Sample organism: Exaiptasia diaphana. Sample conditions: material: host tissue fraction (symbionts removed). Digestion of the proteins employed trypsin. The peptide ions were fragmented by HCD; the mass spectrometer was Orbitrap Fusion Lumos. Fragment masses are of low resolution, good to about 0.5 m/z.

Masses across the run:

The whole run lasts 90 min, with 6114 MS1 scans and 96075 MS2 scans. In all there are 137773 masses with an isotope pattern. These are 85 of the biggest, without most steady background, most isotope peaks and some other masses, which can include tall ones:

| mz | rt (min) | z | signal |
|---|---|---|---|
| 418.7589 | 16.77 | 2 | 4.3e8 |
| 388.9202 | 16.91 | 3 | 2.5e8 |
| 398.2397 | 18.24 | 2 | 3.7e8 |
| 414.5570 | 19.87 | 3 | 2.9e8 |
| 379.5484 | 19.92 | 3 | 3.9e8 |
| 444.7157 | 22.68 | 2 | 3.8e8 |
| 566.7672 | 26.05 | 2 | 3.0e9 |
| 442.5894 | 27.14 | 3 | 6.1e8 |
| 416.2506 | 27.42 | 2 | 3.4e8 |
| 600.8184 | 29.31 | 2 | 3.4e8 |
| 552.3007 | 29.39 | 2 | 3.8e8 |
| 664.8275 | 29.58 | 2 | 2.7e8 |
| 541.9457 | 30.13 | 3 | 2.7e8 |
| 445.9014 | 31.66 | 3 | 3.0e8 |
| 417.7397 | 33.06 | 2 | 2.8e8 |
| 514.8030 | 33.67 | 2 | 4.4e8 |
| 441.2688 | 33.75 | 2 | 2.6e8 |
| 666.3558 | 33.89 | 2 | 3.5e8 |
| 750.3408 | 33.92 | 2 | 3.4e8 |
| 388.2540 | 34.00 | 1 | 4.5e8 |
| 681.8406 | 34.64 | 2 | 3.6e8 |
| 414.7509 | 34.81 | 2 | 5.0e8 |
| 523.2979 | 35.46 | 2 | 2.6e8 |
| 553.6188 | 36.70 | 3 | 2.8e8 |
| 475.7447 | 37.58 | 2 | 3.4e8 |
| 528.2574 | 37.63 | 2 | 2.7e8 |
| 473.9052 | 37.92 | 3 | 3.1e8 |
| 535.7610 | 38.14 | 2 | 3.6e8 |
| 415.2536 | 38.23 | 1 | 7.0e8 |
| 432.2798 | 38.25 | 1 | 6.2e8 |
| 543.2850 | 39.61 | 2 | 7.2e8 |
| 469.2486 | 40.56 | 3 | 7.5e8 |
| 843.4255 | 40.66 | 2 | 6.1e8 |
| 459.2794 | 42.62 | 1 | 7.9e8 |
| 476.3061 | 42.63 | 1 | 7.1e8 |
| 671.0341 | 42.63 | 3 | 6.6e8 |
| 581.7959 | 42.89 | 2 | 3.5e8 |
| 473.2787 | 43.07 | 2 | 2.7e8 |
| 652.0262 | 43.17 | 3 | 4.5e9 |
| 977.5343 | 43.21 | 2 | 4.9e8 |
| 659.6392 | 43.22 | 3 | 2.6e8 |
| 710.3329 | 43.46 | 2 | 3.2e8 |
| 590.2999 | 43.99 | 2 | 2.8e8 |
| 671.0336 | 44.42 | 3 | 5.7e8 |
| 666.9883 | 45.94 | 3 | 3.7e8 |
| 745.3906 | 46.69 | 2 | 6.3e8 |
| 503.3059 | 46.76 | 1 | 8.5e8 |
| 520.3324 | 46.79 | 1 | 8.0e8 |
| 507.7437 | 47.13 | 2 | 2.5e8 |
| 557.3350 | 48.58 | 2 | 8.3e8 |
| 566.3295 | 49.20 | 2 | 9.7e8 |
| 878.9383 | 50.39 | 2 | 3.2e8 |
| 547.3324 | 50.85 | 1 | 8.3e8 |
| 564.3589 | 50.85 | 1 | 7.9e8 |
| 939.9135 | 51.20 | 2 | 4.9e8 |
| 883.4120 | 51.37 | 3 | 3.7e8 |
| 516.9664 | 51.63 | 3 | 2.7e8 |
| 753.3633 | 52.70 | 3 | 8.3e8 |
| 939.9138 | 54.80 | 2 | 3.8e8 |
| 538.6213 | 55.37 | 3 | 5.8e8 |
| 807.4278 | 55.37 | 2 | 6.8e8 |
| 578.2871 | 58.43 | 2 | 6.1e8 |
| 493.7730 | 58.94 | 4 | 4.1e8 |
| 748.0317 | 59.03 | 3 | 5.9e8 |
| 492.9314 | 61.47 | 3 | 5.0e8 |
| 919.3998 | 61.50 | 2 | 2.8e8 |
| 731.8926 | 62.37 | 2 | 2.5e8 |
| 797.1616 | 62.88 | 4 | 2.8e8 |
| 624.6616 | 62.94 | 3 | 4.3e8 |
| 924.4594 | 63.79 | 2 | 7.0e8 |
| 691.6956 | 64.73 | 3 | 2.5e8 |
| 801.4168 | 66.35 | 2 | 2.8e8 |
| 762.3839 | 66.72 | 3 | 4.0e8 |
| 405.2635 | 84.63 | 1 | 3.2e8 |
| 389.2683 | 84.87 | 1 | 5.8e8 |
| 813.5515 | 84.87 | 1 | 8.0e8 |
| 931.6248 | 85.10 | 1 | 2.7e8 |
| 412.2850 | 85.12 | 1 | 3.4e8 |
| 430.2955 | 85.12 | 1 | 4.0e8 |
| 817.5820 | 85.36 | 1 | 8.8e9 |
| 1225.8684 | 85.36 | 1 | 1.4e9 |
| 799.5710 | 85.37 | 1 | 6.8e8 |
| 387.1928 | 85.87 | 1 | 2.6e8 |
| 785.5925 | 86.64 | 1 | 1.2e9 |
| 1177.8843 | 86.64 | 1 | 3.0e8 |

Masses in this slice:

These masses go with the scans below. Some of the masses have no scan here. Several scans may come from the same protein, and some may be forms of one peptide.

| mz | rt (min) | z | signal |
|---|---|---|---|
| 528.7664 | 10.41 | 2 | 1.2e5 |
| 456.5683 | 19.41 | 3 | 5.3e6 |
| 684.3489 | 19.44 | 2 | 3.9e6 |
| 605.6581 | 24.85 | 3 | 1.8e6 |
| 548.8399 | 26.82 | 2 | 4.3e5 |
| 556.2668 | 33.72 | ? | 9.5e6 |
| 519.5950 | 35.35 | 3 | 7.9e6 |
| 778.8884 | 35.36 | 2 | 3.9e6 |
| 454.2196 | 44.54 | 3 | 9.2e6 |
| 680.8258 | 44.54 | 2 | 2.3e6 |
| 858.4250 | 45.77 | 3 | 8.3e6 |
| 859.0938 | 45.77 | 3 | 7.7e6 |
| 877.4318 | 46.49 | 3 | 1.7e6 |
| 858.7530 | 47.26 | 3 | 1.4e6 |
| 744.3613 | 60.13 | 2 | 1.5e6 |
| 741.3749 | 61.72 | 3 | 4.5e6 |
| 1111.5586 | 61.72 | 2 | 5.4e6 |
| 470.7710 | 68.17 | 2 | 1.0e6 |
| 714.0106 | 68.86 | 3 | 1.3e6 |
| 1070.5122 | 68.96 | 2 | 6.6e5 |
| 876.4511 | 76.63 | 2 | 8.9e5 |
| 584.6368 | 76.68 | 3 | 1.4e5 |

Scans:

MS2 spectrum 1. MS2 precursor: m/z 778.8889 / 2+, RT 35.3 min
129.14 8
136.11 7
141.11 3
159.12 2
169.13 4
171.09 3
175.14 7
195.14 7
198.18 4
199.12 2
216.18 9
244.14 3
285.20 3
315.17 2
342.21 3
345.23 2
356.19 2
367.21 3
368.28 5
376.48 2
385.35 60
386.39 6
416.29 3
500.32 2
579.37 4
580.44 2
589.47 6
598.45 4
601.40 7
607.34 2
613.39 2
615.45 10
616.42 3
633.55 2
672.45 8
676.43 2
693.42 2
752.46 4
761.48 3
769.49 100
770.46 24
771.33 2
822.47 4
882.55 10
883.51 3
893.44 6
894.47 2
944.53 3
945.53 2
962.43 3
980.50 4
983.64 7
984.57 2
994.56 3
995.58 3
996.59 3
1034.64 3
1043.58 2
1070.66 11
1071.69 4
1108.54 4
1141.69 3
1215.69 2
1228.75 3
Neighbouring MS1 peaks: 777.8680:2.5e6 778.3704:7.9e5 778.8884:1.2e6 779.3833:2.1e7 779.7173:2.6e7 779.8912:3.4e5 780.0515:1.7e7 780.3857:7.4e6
Labelled peaks: 175.14 y1, 615.45 y5, 944.53 y8, 1043.58 y9, 1215.69 y11, 195.14 b2, 342.21 b3, 613.39 b6, 500.32 y4-H2O, 598.45 y5-NH3, 769.49 precursor-H2O(2+), 616.42 y5 13C, 945.53 y8 13C
Best match: GHFTAVVDDPETLR (90%)

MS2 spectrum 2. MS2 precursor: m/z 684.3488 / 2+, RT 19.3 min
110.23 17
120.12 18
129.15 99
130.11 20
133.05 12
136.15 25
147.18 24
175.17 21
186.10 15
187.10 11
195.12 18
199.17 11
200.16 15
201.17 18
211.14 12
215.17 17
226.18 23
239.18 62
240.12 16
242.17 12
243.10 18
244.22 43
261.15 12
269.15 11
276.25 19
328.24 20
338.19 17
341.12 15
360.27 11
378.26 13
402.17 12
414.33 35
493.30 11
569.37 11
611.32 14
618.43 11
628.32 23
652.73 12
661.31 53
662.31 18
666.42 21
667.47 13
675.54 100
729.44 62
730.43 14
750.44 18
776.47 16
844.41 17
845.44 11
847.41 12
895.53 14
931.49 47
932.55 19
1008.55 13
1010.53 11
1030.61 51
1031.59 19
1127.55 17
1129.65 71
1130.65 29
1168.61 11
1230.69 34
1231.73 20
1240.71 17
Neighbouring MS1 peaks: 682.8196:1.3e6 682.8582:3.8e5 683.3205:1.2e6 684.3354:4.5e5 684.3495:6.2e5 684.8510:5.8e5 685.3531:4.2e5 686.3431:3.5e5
Labelled peaks: 175.17 y1, 402.17 y3, 628.32 y5, 729.44 y6, 844.41 y7, 931.49 y8, 1030.61 y9, 1129.65 y10, 1230.69 y11, 239.18 b2, 338.19 b3, 211.14 a2, 611.32 y5-NH3 or a6, 675.54 precursor-H2O(2+), 730.43 y6 13C, 845.44 y7 13C, 932.55 y8 13C, 1031.59 y9 13C, 1130.65 y10 13C, 1231.73 y11 13C
Best match: HTVVSDTPENLR (99%)

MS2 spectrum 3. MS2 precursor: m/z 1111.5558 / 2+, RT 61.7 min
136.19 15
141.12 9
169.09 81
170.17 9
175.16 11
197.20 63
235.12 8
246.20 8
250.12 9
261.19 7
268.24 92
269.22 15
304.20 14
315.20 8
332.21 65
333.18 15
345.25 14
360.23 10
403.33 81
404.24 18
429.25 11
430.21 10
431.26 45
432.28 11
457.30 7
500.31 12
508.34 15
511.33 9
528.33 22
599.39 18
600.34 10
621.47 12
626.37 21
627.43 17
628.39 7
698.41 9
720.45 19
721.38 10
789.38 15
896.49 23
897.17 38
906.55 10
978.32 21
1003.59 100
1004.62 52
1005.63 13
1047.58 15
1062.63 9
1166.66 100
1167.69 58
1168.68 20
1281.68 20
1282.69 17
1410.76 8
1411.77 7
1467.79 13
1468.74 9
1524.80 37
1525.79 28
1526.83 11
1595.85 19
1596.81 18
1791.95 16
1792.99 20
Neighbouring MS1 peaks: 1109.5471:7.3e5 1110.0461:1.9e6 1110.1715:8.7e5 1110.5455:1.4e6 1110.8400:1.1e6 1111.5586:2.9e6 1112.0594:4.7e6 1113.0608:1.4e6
Labelled peaks: 175.16 y1, 246.20 y2, 345.25 y3, 508.34 y4, 621.47 y5, 720.45 y6, 906.55 y8, 1003.59 y9, 1166.66 y10, 1281.68 y11, 1410.76 y12, 1467.79 y13, 1524.80 y14, 1595.85 y15, 1791.95 y17, 896.49 y17(2+), 978.32 y18(2+), 197.20 b2, 268.24 b3, 431.26 b4, 528.33 b5, 627.43 b6, 698.41 b7, 789.38 y15-H2O(2+), 250.12 b3-H2O, 511.33 b5-NH3, 169.09 a2, 403.33 a4, 500.31 a5, 599.39 a6, 136.19 Imm-Y, 432.28 b4 13C, 628.39 b6 13C, 721.38 y6 13C, 1004.62 y9 13C, 1167.69 y10 13C, 1282.69 y11 13C, 1411.77 y12 13C, 1468.74 y13 13C, 1525.79 y14 13C, 1596.81 y15 13C, 1792.99 y17 13C
Best match: VPAYPVAGGEDYPGEVLYVAR (99%)

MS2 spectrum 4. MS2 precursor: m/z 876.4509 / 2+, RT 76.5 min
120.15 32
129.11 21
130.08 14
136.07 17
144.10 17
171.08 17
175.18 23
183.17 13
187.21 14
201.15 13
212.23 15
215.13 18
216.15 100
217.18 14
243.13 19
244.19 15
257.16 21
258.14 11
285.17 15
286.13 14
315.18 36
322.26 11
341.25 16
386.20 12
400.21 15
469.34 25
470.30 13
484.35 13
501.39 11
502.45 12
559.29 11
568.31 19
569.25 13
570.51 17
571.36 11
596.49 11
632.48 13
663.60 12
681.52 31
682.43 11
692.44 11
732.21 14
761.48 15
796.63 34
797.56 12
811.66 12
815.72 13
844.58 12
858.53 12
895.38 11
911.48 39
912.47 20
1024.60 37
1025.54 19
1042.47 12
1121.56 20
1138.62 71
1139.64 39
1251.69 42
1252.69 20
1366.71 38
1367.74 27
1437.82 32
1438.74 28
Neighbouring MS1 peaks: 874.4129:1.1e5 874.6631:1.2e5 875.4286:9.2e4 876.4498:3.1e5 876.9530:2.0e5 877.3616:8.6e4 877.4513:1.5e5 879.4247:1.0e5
Labelled peaks: 175.18 y1, 322.26 y2, 469.34 y3, 568.31 y4, 681.52 y5, 796.63 y6, 911.48 y7, 1024.60 y8, 1138.62 y9, 1251.69 y10, 1366.71 y11, 1437.82 y12, 216.15 b2, 315.18 b3, 386.20 b4, 501.39 b5, 1121.56 y9-NH3, 484.35 b5-NH3, 120.15 Imm-F, 682.43 y5 13C, 797.56 y6 13C, 912.47 y7 13C, 1025.54 y8 13C, 1139.64 y9 13C, 1252.69 y10 13C, 1367.74 y11 13C, 1438.74 y12 13C
Best match: TNVADLNLDDIVFFR (99%)

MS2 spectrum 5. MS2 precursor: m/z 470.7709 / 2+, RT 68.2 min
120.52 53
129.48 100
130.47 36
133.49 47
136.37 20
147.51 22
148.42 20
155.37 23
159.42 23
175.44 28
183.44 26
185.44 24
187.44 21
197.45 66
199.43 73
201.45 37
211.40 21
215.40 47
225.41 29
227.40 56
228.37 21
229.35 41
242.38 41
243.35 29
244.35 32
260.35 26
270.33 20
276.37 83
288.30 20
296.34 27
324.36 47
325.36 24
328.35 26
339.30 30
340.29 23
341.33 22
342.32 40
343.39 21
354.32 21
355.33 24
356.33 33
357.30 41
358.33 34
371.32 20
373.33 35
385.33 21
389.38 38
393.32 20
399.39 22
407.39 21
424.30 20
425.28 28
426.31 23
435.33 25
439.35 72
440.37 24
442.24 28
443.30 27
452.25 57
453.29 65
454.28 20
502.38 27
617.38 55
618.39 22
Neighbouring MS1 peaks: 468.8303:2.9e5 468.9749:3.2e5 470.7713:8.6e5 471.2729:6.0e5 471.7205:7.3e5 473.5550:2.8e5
Labelled peaks: 276.37 y2, 389.38 y3, 502.38 y4, 617.38 y5, 324.36 b3, 439.35 b4, 371.32 y3-H2O, 296.34 a3, 440.37 b4 13C, 618.39 y5 13C
Best match: (pyro)-QLVDLLKE (75%) or other (25%)

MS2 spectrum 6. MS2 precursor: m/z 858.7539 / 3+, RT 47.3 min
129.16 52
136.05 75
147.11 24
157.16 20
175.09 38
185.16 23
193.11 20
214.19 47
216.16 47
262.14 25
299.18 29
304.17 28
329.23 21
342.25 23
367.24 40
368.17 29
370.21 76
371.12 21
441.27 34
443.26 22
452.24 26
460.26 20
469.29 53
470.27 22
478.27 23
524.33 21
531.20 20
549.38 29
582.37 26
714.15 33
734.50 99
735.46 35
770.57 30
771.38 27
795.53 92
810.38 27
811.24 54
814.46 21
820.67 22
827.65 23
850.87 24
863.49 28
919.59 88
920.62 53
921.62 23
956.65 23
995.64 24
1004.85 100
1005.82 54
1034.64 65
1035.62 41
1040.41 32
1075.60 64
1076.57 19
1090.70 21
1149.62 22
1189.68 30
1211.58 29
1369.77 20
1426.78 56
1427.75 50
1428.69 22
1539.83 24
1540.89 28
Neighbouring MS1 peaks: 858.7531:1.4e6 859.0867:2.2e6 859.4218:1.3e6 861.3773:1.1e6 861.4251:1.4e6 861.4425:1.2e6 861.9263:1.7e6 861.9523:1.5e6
Labelled peaks: 262.14 y2, 524.33 y4, 734.50 y6, 919.59 y8, 1034.64 y9, 1149.62 y10, 1369.77 y12, 1426.78 y13, 714.15 y13(2+), 1539.83 y14, 770.57 y14(2+), 1004.85 y19(2+), 1040.41 y20(2+), 1090.70 y21(2+), 1540.89 b16, 995.64 y19-H2O(2+), 214.19 b3-H2O, 478.27 b5-H2O, 549.38 b6-H2O, 147.11 a2, 157.16 b2-H2O or y1-H2O, 175.09 b2 or y1, 136.05 Imm-Y, 735.46 y6 13C, 920.62 y8 13C, 1427.75 y13 13C
Best match: SSGYTAPSNAVIGGYDN(deam)GKPLYVSR (90%)

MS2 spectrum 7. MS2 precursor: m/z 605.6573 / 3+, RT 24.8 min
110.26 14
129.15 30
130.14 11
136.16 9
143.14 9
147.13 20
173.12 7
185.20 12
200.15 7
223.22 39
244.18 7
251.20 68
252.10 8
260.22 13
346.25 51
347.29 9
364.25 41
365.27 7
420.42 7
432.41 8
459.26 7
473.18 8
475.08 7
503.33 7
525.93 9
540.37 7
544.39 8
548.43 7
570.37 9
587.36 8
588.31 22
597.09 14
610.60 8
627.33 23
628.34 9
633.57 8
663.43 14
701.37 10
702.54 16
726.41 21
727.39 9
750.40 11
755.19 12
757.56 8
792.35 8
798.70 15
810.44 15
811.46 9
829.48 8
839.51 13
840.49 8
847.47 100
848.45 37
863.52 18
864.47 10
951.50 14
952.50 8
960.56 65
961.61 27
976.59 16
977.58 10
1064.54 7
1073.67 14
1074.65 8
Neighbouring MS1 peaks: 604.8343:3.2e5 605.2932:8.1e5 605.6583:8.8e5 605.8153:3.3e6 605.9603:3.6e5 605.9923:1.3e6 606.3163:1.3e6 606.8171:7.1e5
Labelled peaks: 540.37 y5, 627.33 y6, 726.41 y7, 839.51 y8, 420.42 y8(2+), 702.54 y14(2+), 544.39 y16(3+), 185.20 b2, 863.52 b9, 432.41 b9(2+), 976.59 b10, 503.33 y10-H2O(2+), 757.56 y15-H2O(2+), 588.31 b6-H2O, 755.19 b15-H2O(2+), 792.35 b8 or b16(2+), 110.26 Imm-H, 628.34 y6 13C, 727.39 y7 13C, 840.49 y8 13C, 864.47 b9 13C, 977.58 b10 13C
Best match: LAVQHGADAIIVSNHGGR (99%)

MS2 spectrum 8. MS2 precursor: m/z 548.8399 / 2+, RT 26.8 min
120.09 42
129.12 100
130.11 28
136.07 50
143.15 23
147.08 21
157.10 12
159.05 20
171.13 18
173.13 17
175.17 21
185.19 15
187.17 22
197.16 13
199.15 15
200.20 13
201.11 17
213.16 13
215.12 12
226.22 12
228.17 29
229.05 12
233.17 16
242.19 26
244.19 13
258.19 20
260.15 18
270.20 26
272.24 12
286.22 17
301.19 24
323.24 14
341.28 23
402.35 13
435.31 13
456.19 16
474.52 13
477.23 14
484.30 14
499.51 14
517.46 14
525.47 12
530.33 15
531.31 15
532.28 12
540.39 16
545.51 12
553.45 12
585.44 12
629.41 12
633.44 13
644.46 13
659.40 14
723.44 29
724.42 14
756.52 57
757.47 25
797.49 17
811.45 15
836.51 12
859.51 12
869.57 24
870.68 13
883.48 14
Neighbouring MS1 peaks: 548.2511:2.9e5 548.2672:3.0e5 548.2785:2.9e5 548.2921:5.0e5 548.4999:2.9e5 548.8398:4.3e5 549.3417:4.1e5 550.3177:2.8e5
Labelled peaks: 147.08 y1, 301.19 y3, 402.35 y4, 258.19 y5(2+), 659.40 y7, 756.52 y8, 869.57 y9, 435.31 y9(2+), 499.51 y10(2+), 228.17 b2, 341.28 b3, 129.12 y1-H2O, 187.17 y2-NH3, 323.24 b3-H2O, 757.47 y8 13C, 870.68 y9 13C
Best match: VKLPSGLTPGK (98%)

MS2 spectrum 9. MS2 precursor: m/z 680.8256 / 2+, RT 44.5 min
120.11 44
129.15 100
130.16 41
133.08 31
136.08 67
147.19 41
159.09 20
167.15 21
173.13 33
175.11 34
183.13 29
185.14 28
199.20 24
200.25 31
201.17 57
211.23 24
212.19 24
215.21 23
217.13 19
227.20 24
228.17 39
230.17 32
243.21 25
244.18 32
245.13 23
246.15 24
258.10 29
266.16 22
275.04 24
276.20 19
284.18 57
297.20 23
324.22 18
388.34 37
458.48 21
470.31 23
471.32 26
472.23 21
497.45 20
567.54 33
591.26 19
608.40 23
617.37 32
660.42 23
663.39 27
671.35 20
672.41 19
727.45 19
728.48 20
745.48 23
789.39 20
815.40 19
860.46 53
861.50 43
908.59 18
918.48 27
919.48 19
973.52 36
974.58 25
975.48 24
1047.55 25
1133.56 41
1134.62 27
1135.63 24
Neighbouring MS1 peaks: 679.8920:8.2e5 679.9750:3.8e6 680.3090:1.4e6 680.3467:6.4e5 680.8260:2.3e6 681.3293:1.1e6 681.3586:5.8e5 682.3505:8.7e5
Labelled peaks: 147.19 y1, 284.18 y2, 470.31 y3, 617.37 y4, 745.48 y5, 860.46 y6, 973.52 y7, 1133.56 y8, 567.54 y8(2+), 228.17 b2, 388.34 b3, 129.15 y1-H2O, 266.16 y2-H2O, 211.23 b2-NH3, 200.25 a2, 727.45 y5-H2O or b6-NH3, 120.11 Imm-F, 159.09 Imm-W, 974.58 y7 13C, 1134.62 y8 13C
Best match: LNC(cam)LDQFWHK (99%)

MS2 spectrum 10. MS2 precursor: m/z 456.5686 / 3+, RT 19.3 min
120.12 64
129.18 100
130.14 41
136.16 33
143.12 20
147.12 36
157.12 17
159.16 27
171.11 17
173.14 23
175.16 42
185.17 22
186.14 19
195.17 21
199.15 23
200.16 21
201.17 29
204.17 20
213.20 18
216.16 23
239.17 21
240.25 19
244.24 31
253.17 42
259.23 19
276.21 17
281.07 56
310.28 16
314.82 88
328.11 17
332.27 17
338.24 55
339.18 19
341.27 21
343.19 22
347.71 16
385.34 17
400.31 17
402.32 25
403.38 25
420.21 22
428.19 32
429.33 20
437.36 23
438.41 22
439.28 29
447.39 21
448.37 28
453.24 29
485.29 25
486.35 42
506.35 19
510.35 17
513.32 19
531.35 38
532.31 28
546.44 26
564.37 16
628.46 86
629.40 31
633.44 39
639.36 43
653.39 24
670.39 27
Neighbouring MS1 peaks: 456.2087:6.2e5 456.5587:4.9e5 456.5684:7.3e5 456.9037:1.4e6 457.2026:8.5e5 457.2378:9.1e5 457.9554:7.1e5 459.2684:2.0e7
The same neutral mass as scan 2, at another charge and at about the same time. Recurring here: scan 2's b2, b3, y1, y3 and y5.
Labelled peaks: 175.16 y1, 402.32 y3, 531.35 y4, 628.46 y5, 314.82 y5(2+), 239.17 b2, 120.12 b2(2+), 338.24 b3, 437.36 b4, 639.36 b6, 157.12 y1-H2O, 513.32 y4-H2O, 506.35 b5-H2O, 310.28 a3, 629.40 y5 13C
Best match: HTVVSDTPENLR (99%)

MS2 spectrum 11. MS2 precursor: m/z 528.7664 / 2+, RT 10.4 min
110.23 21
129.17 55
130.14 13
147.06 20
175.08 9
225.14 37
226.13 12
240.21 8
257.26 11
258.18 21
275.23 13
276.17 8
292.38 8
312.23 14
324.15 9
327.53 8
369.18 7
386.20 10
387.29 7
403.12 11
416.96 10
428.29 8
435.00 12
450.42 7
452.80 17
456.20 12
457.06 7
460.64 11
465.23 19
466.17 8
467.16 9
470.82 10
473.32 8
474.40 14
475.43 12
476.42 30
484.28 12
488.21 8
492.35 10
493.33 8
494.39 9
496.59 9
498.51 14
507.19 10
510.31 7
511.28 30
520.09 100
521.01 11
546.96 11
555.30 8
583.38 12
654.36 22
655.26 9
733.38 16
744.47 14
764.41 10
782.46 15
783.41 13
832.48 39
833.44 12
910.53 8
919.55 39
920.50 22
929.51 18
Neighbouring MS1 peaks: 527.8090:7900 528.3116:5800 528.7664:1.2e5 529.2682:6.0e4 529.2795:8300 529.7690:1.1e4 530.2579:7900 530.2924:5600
Labelled peaks: 147.06 y1, 275.23 y2, 474.40 y4, 733.38 y6, 832.48 y7, 416.96 y7(2+), 919.55 y8, 225.14 b2, 324.15 b3, 484.28 b4, 583.38 b5, 654.36 b6, 782.46 b7, 910.53 b8, 129.17 y1-H2O, 257.26 y2-H2O, 258.18 y2-NH3, 386.20 y3-NH3, 764.41 b7-H2O, 520.09 precursor-H2O(2+), 655.26 b6 13C, 833.44 y7 13C, 920.50 y8 13C
Best match: HSVC(cam)VAQQK (99%)

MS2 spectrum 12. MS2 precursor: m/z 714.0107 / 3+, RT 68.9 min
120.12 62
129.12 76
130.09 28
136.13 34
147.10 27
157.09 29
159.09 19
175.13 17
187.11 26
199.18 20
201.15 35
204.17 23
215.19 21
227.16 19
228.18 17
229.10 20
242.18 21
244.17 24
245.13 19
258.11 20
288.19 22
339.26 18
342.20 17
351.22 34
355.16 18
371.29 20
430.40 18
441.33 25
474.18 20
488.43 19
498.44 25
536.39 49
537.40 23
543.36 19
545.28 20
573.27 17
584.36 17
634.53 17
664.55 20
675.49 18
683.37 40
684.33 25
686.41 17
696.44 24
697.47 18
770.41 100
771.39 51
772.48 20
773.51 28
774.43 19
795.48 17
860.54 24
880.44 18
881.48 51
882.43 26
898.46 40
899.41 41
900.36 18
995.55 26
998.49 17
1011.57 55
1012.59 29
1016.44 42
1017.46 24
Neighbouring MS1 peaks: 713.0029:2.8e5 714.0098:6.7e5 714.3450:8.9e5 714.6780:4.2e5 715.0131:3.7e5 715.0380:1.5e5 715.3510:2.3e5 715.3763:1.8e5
Labelled peaks: 147.10 y1, 204.17 y2, 351.22 y3, 536.39 y5, 683.37 y6, 342.20 y6(2+), 770.41 y7, 898.46 y8, 1011.57 y9, 899.41 y16(2+), 157.09 b2, 543.36 b6, 1016.44 b10, 187.11 y2-NH3, 880.44 y8-H2O, 129.12 a2 or y1-H2O, 120.12 Imm-F, 537.40 y5 13C, 771.39 y7 13C, 1012.59 y9 13C, 1017.46 b10 13C
Best match: GVADEATEQDILQSFGQFGK (99%)

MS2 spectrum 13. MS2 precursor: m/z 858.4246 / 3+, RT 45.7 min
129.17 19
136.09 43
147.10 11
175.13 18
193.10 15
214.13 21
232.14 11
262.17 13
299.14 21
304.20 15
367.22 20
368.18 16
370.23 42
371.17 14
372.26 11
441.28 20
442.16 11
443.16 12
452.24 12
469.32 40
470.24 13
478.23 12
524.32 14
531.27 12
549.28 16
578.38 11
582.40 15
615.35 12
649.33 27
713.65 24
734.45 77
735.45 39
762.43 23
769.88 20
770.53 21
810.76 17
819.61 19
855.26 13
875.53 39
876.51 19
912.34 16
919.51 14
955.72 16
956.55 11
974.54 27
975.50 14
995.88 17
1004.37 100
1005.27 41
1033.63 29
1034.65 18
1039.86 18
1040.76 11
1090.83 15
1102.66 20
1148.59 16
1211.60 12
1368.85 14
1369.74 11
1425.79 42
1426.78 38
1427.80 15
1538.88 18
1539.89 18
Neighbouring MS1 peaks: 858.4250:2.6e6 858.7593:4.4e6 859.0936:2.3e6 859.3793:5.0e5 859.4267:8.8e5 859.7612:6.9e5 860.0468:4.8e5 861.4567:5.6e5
Against scan 6, this peptide measures about 0.99 Da lighter. Shared peaks include that scan's y2, y4, y6, y8 and y19(2+).
Labelled peaks: 262.17 y2, 524.32 y4, 734.45 y6, 919.51 y8, 1033.63 y9, 1368.85 y12, 1538.88 y14, 769.88 y14(2+), 819.61 y15(2+), 855.26 y16(2+), 912.34 y17(2+), 955.72 y18(2+), 1004.37 y19(2+), 1039.86 y20(2+), 232.14 b3, 214.13 b3-H2O, 478.23 b5-H2O, 549.28 b6-H2O, 147.10 a2, 175.13 y1 or b2, 713.65 y13(2+) or b15(2+), 1148.59 y10 or b12, 1425.79 y13 or b15, 136.09 Imm-Y, 735.45 y6 13C, 1034.65 y9 13C, 1369.74 y12 13C, 1539.89 y14 13C
Best match: SSGYTAPSNAVIGGYDNGKPLYVSR (99%)

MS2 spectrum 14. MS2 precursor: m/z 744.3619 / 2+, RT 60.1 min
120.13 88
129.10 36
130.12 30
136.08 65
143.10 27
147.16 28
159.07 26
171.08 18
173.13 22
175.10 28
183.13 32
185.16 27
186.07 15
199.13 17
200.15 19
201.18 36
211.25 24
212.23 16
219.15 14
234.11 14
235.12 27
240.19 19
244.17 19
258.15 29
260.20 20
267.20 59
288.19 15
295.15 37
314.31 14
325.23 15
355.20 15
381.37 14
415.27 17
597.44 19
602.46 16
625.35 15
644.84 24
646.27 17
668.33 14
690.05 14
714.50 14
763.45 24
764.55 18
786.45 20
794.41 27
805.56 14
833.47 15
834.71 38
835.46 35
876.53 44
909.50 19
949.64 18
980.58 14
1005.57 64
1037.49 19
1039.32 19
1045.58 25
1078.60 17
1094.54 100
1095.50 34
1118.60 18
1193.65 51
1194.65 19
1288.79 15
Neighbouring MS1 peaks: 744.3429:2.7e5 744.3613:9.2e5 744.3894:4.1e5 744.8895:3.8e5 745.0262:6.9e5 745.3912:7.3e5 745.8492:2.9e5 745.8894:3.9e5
Labelled peaks: 175.10 y1, 288.19 y2, 794.41 y6, 909.50 y7, 980.58 y8, 1037.49 y9, 1094.54 y10, 1193.65 y11, 597.44 y11(2+), 295.15 b2, 267.20 a2, 1095.50 y10 13C, 1194.65 y11 13C
Best match: FFVGGADEEFTLR (99%)

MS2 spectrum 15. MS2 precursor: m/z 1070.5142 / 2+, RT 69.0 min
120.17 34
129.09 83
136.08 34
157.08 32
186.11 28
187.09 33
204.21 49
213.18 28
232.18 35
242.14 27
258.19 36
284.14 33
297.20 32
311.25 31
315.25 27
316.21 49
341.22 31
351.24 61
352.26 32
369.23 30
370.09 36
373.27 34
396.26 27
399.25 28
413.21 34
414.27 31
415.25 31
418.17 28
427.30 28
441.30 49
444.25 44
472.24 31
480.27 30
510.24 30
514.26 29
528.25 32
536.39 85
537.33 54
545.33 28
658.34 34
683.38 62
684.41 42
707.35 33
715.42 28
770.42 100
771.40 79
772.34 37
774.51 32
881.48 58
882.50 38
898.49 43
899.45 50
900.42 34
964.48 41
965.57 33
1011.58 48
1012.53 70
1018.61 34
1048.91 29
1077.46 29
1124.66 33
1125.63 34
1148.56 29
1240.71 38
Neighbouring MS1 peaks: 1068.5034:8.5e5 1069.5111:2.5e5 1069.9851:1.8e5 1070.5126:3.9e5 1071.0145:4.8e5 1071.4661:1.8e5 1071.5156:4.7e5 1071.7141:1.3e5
Same neutral mass as scan 12, at another charge and at about the same time. Shared peaks include that scan's y2, y3, y5, y6, y7, y8, y9 and y16(2+).
Labelled peaks: 204.21 y2, 351.24 y3, 536.39 y5, 683.38 y6, 770.42 y7, 898.49 y8, 1011.58 y9, 1124.66 y10, 899.45 y16(2+), 157.08 b2, 472.24 b5, 186.11 y2-H2O, 315.25 a4, 129.09 a2 or y1-H2O, 120.17 Imm-F
Best match: GVADEATEQDILQSFGQFGK (99%)

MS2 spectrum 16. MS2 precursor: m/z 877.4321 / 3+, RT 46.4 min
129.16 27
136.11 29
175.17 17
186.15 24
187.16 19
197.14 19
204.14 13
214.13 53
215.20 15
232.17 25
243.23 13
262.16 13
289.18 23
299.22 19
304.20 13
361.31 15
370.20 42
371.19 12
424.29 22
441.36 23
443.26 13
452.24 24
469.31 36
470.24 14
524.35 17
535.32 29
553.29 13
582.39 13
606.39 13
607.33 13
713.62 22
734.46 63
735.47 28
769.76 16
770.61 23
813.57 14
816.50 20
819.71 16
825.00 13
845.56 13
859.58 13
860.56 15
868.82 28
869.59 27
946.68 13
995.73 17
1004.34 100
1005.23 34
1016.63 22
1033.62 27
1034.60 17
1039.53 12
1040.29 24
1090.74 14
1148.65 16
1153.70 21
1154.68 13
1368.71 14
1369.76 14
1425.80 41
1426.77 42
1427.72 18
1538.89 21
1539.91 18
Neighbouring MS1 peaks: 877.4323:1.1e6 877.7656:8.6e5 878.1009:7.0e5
Against scan 13, the neutral mass is about 57.02 Da heavier. The peaks in common include that scan's y4, y6, y9, y12, y14, y15(2+), y19(2+) and y20(2+). Moved by the same mass: that scan's b3 to 289.18.
Labelled peaks: 175.17 y1, 262.16 y2, 361.31 y3, 524.35 y4, 734.46 y6, 1033.62 y9, 1148.65 y10, 1368.71 y12, 1425.80 y13, 713.62 y13(2+), 1538.89 y14, 819.71 y15(2+), 1004.34 y19(2+), 1039.53 y20(2+), 232.17 b2, 289.18 b3, 452.24 b4, 553.29 b5, 845.56 y7-NH3, 1016.63 y9-NH3, 946.68 y18-H2O(2+), 214.13 b2-H2O, 535.32 b5-H2O, 606.39 b6-H2O, 204.14 a2, 136.11 Imm-Y, 735.47 y6 13C, 1034.60 y9 13C, 1369.76 y12 13C, 1426.77 y13 13C, 1539.91 y14 13C
Best match: (cam)-SSGYTAPSNAVIGGYDNGKPLYVSR (70%) or other (30%)

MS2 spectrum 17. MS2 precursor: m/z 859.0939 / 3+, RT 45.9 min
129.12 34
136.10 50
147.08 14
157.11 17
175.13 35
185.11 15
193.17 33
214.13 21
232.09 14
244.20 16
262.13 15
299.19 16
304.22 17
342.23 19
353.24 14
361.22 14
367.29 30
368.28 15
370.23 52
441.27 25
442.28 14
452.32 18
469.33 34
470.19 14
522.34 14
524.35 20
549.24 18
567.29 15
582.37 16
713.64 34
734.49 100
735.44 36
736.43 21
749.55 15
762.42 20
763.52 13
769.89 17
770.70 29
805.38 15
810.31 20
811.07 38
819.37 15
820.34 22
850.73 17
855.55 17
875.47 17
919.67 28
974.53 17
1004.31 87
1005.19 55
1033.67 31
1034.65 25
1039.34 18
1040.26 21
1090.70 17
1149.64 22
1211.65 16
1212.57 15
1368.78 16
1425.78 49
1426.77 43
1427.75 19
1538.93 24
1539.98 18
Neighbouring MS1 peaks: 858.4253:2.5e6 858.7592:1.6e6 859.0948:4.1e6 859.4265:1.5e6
Labelled peaks: 262.13 y2, 361.22 y3, 524.35 y4, 734.49 y6, 919.67 y8, 1033.67 y9, 1368.78 y12, 1538.93 y14, 769.89 y14(2+), 1004.31 y19(2+), 232.09 b3, 567.29 b6, 244.20 y2-H2O, 214.13 b3-H2O, 549.24 b6-H2O, 147.08 a2, 157.11 b2-H2O or y1-H2O, 175.13 b2 or y1, 713.64 y13(2+) or b15(2+), 1425.78 y13 or b15, 136.10 Imm-Y, 735.44 y6 13C, 1034.65 y9 13C, 1539.98 y14 13C
Best match: SSGYTAPSNAVIGGYDNGKPLYVSR via the M+2 peak (95%)

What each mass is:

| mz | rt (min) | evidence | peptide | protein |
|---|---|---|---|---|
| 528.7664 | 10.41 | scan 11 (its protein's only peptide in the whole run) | HSVC(cam)VAQQK | Balbiani ring protein 3-like (A0A913XFL5) (rests on one peptide) |
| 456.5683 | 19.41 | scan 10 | HTVVSDTPENLR | LIM and SH3 domain protein 1 (A0A913XLJ9) |
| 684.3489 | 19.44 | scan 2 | HTVVSDTPENLR | LIM and SH3 domain protein 1 (A0A913XLJ9) |
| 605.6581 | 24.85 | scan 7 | LAVQHGADAIIVSNHGGR | (S)-2-hydroxy-acid oxidase (A0A913X0B2) |
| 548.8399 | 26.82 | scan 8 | VKLPSGLTPGK | Uncharacterized protein (A0A913XC93) |
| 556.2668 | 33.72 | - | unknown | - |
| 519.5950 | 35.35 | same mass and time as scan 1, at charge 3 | GHFTAVVDDPETLR | LIM and SH3 domain protein 1 (A0A913XLJ9) |
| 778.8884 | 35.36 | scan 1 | GHFTAVVDDPETLR | LIM and SH3 domain protein 1 (A0A913XLJ9) |
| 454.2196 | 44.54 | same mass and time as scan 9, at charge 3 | LNC(cam)LDQFWHK | LIM and SH3 domain protein 1 (A0A913XLJ9) |
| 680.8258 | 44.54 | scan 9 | LNC(cam)LDQFWHK | LIM and SH3 domain protein 1 (A0A913XLJ9) |
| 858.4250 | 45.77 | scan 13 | SSGYTAPSNAVIGGYDNGKPLYVSR | Uncharacterized protein (A0A913XC93) |
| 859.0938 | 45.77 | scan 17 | SSGYTAPSNAVIGGYDNGKPLYVSR via the M+2 peak | Uncharacterized protein (A0A913XC93) |
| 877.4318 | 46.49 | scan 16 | (cam)-SSGYTAPSNAVIGGYDNGKPLYVSR (uncertain) | Uncharacterized protein (A0A913XC93), if the peptide is right |
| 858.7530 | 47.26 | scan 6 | SSGYTAPSNAVIGGYDN(deam)GKPLYVSR | Uncharacterized protein (A0A913XC93) |
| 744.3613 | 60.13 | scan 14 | FFVGGADEEFTLR | (S)-2-hydroxy-acid oxidase (A0A913X0B2) |
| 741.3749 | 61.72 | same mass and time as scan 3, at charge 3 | VPAYPVAGGEDYPGEVLYVAR | Uncharacterized protein (A0A913XC93) |
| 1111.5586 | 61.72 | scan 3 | VPAYPVAGGEDYPGEVLYVAR | Uncharacterized protein (A0A913XC93) |
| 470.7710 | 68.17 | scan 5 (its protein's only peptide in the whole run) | (pyro)-QLVDLLKE (uncertain) | Uncharacterized protein (A0A913XS45), if the peptide is right (rests on one peptide) |
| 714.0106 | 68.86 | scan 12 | GVADEATEQDILQSFGQFGK | RRM domain-containing protein (A0A913YLB7) |
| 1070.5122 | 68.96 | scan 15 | GVADEATEQDILQSFGQFGK | RRM domain-containing protein (A0A913YLB7) |
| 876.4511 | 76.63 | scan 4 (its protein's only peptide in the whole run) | TNVADLNLDDIVFFR | Nuclear pore complex protein Nup98-Nup96 (A0A913X844) (rests on one peptide) |
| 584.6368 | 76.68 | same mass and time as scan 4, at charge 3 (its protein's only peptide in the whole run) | TNVADLNLDDIVFFR | Nuclear pore complex protein Nup98-Nup96 (A0A913X844) (rests on one peptide) |

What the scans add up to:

- Scans 1, 2, 9 and 10: 3 peptides of LIM and SH3 domain protein 1 (A0A913XLJ9). These scans cover residues 18-27, 62-73 and 95-108 of its 232 residues.
- Scans 3, 6, 8, 13 and 17: 3 peptides of Uncharacterized protein (A0A913XC93). These scans cover residues 38-69 and 108-132 of its 199 residues. Scan 16 may belong here too.
- Scans 7 and 14: 2 peptides of (S)-2-hydroxy-acid oxidase (A0A913X0B2). These scans cover residues 31-43 and 238-255 of its 361 residues.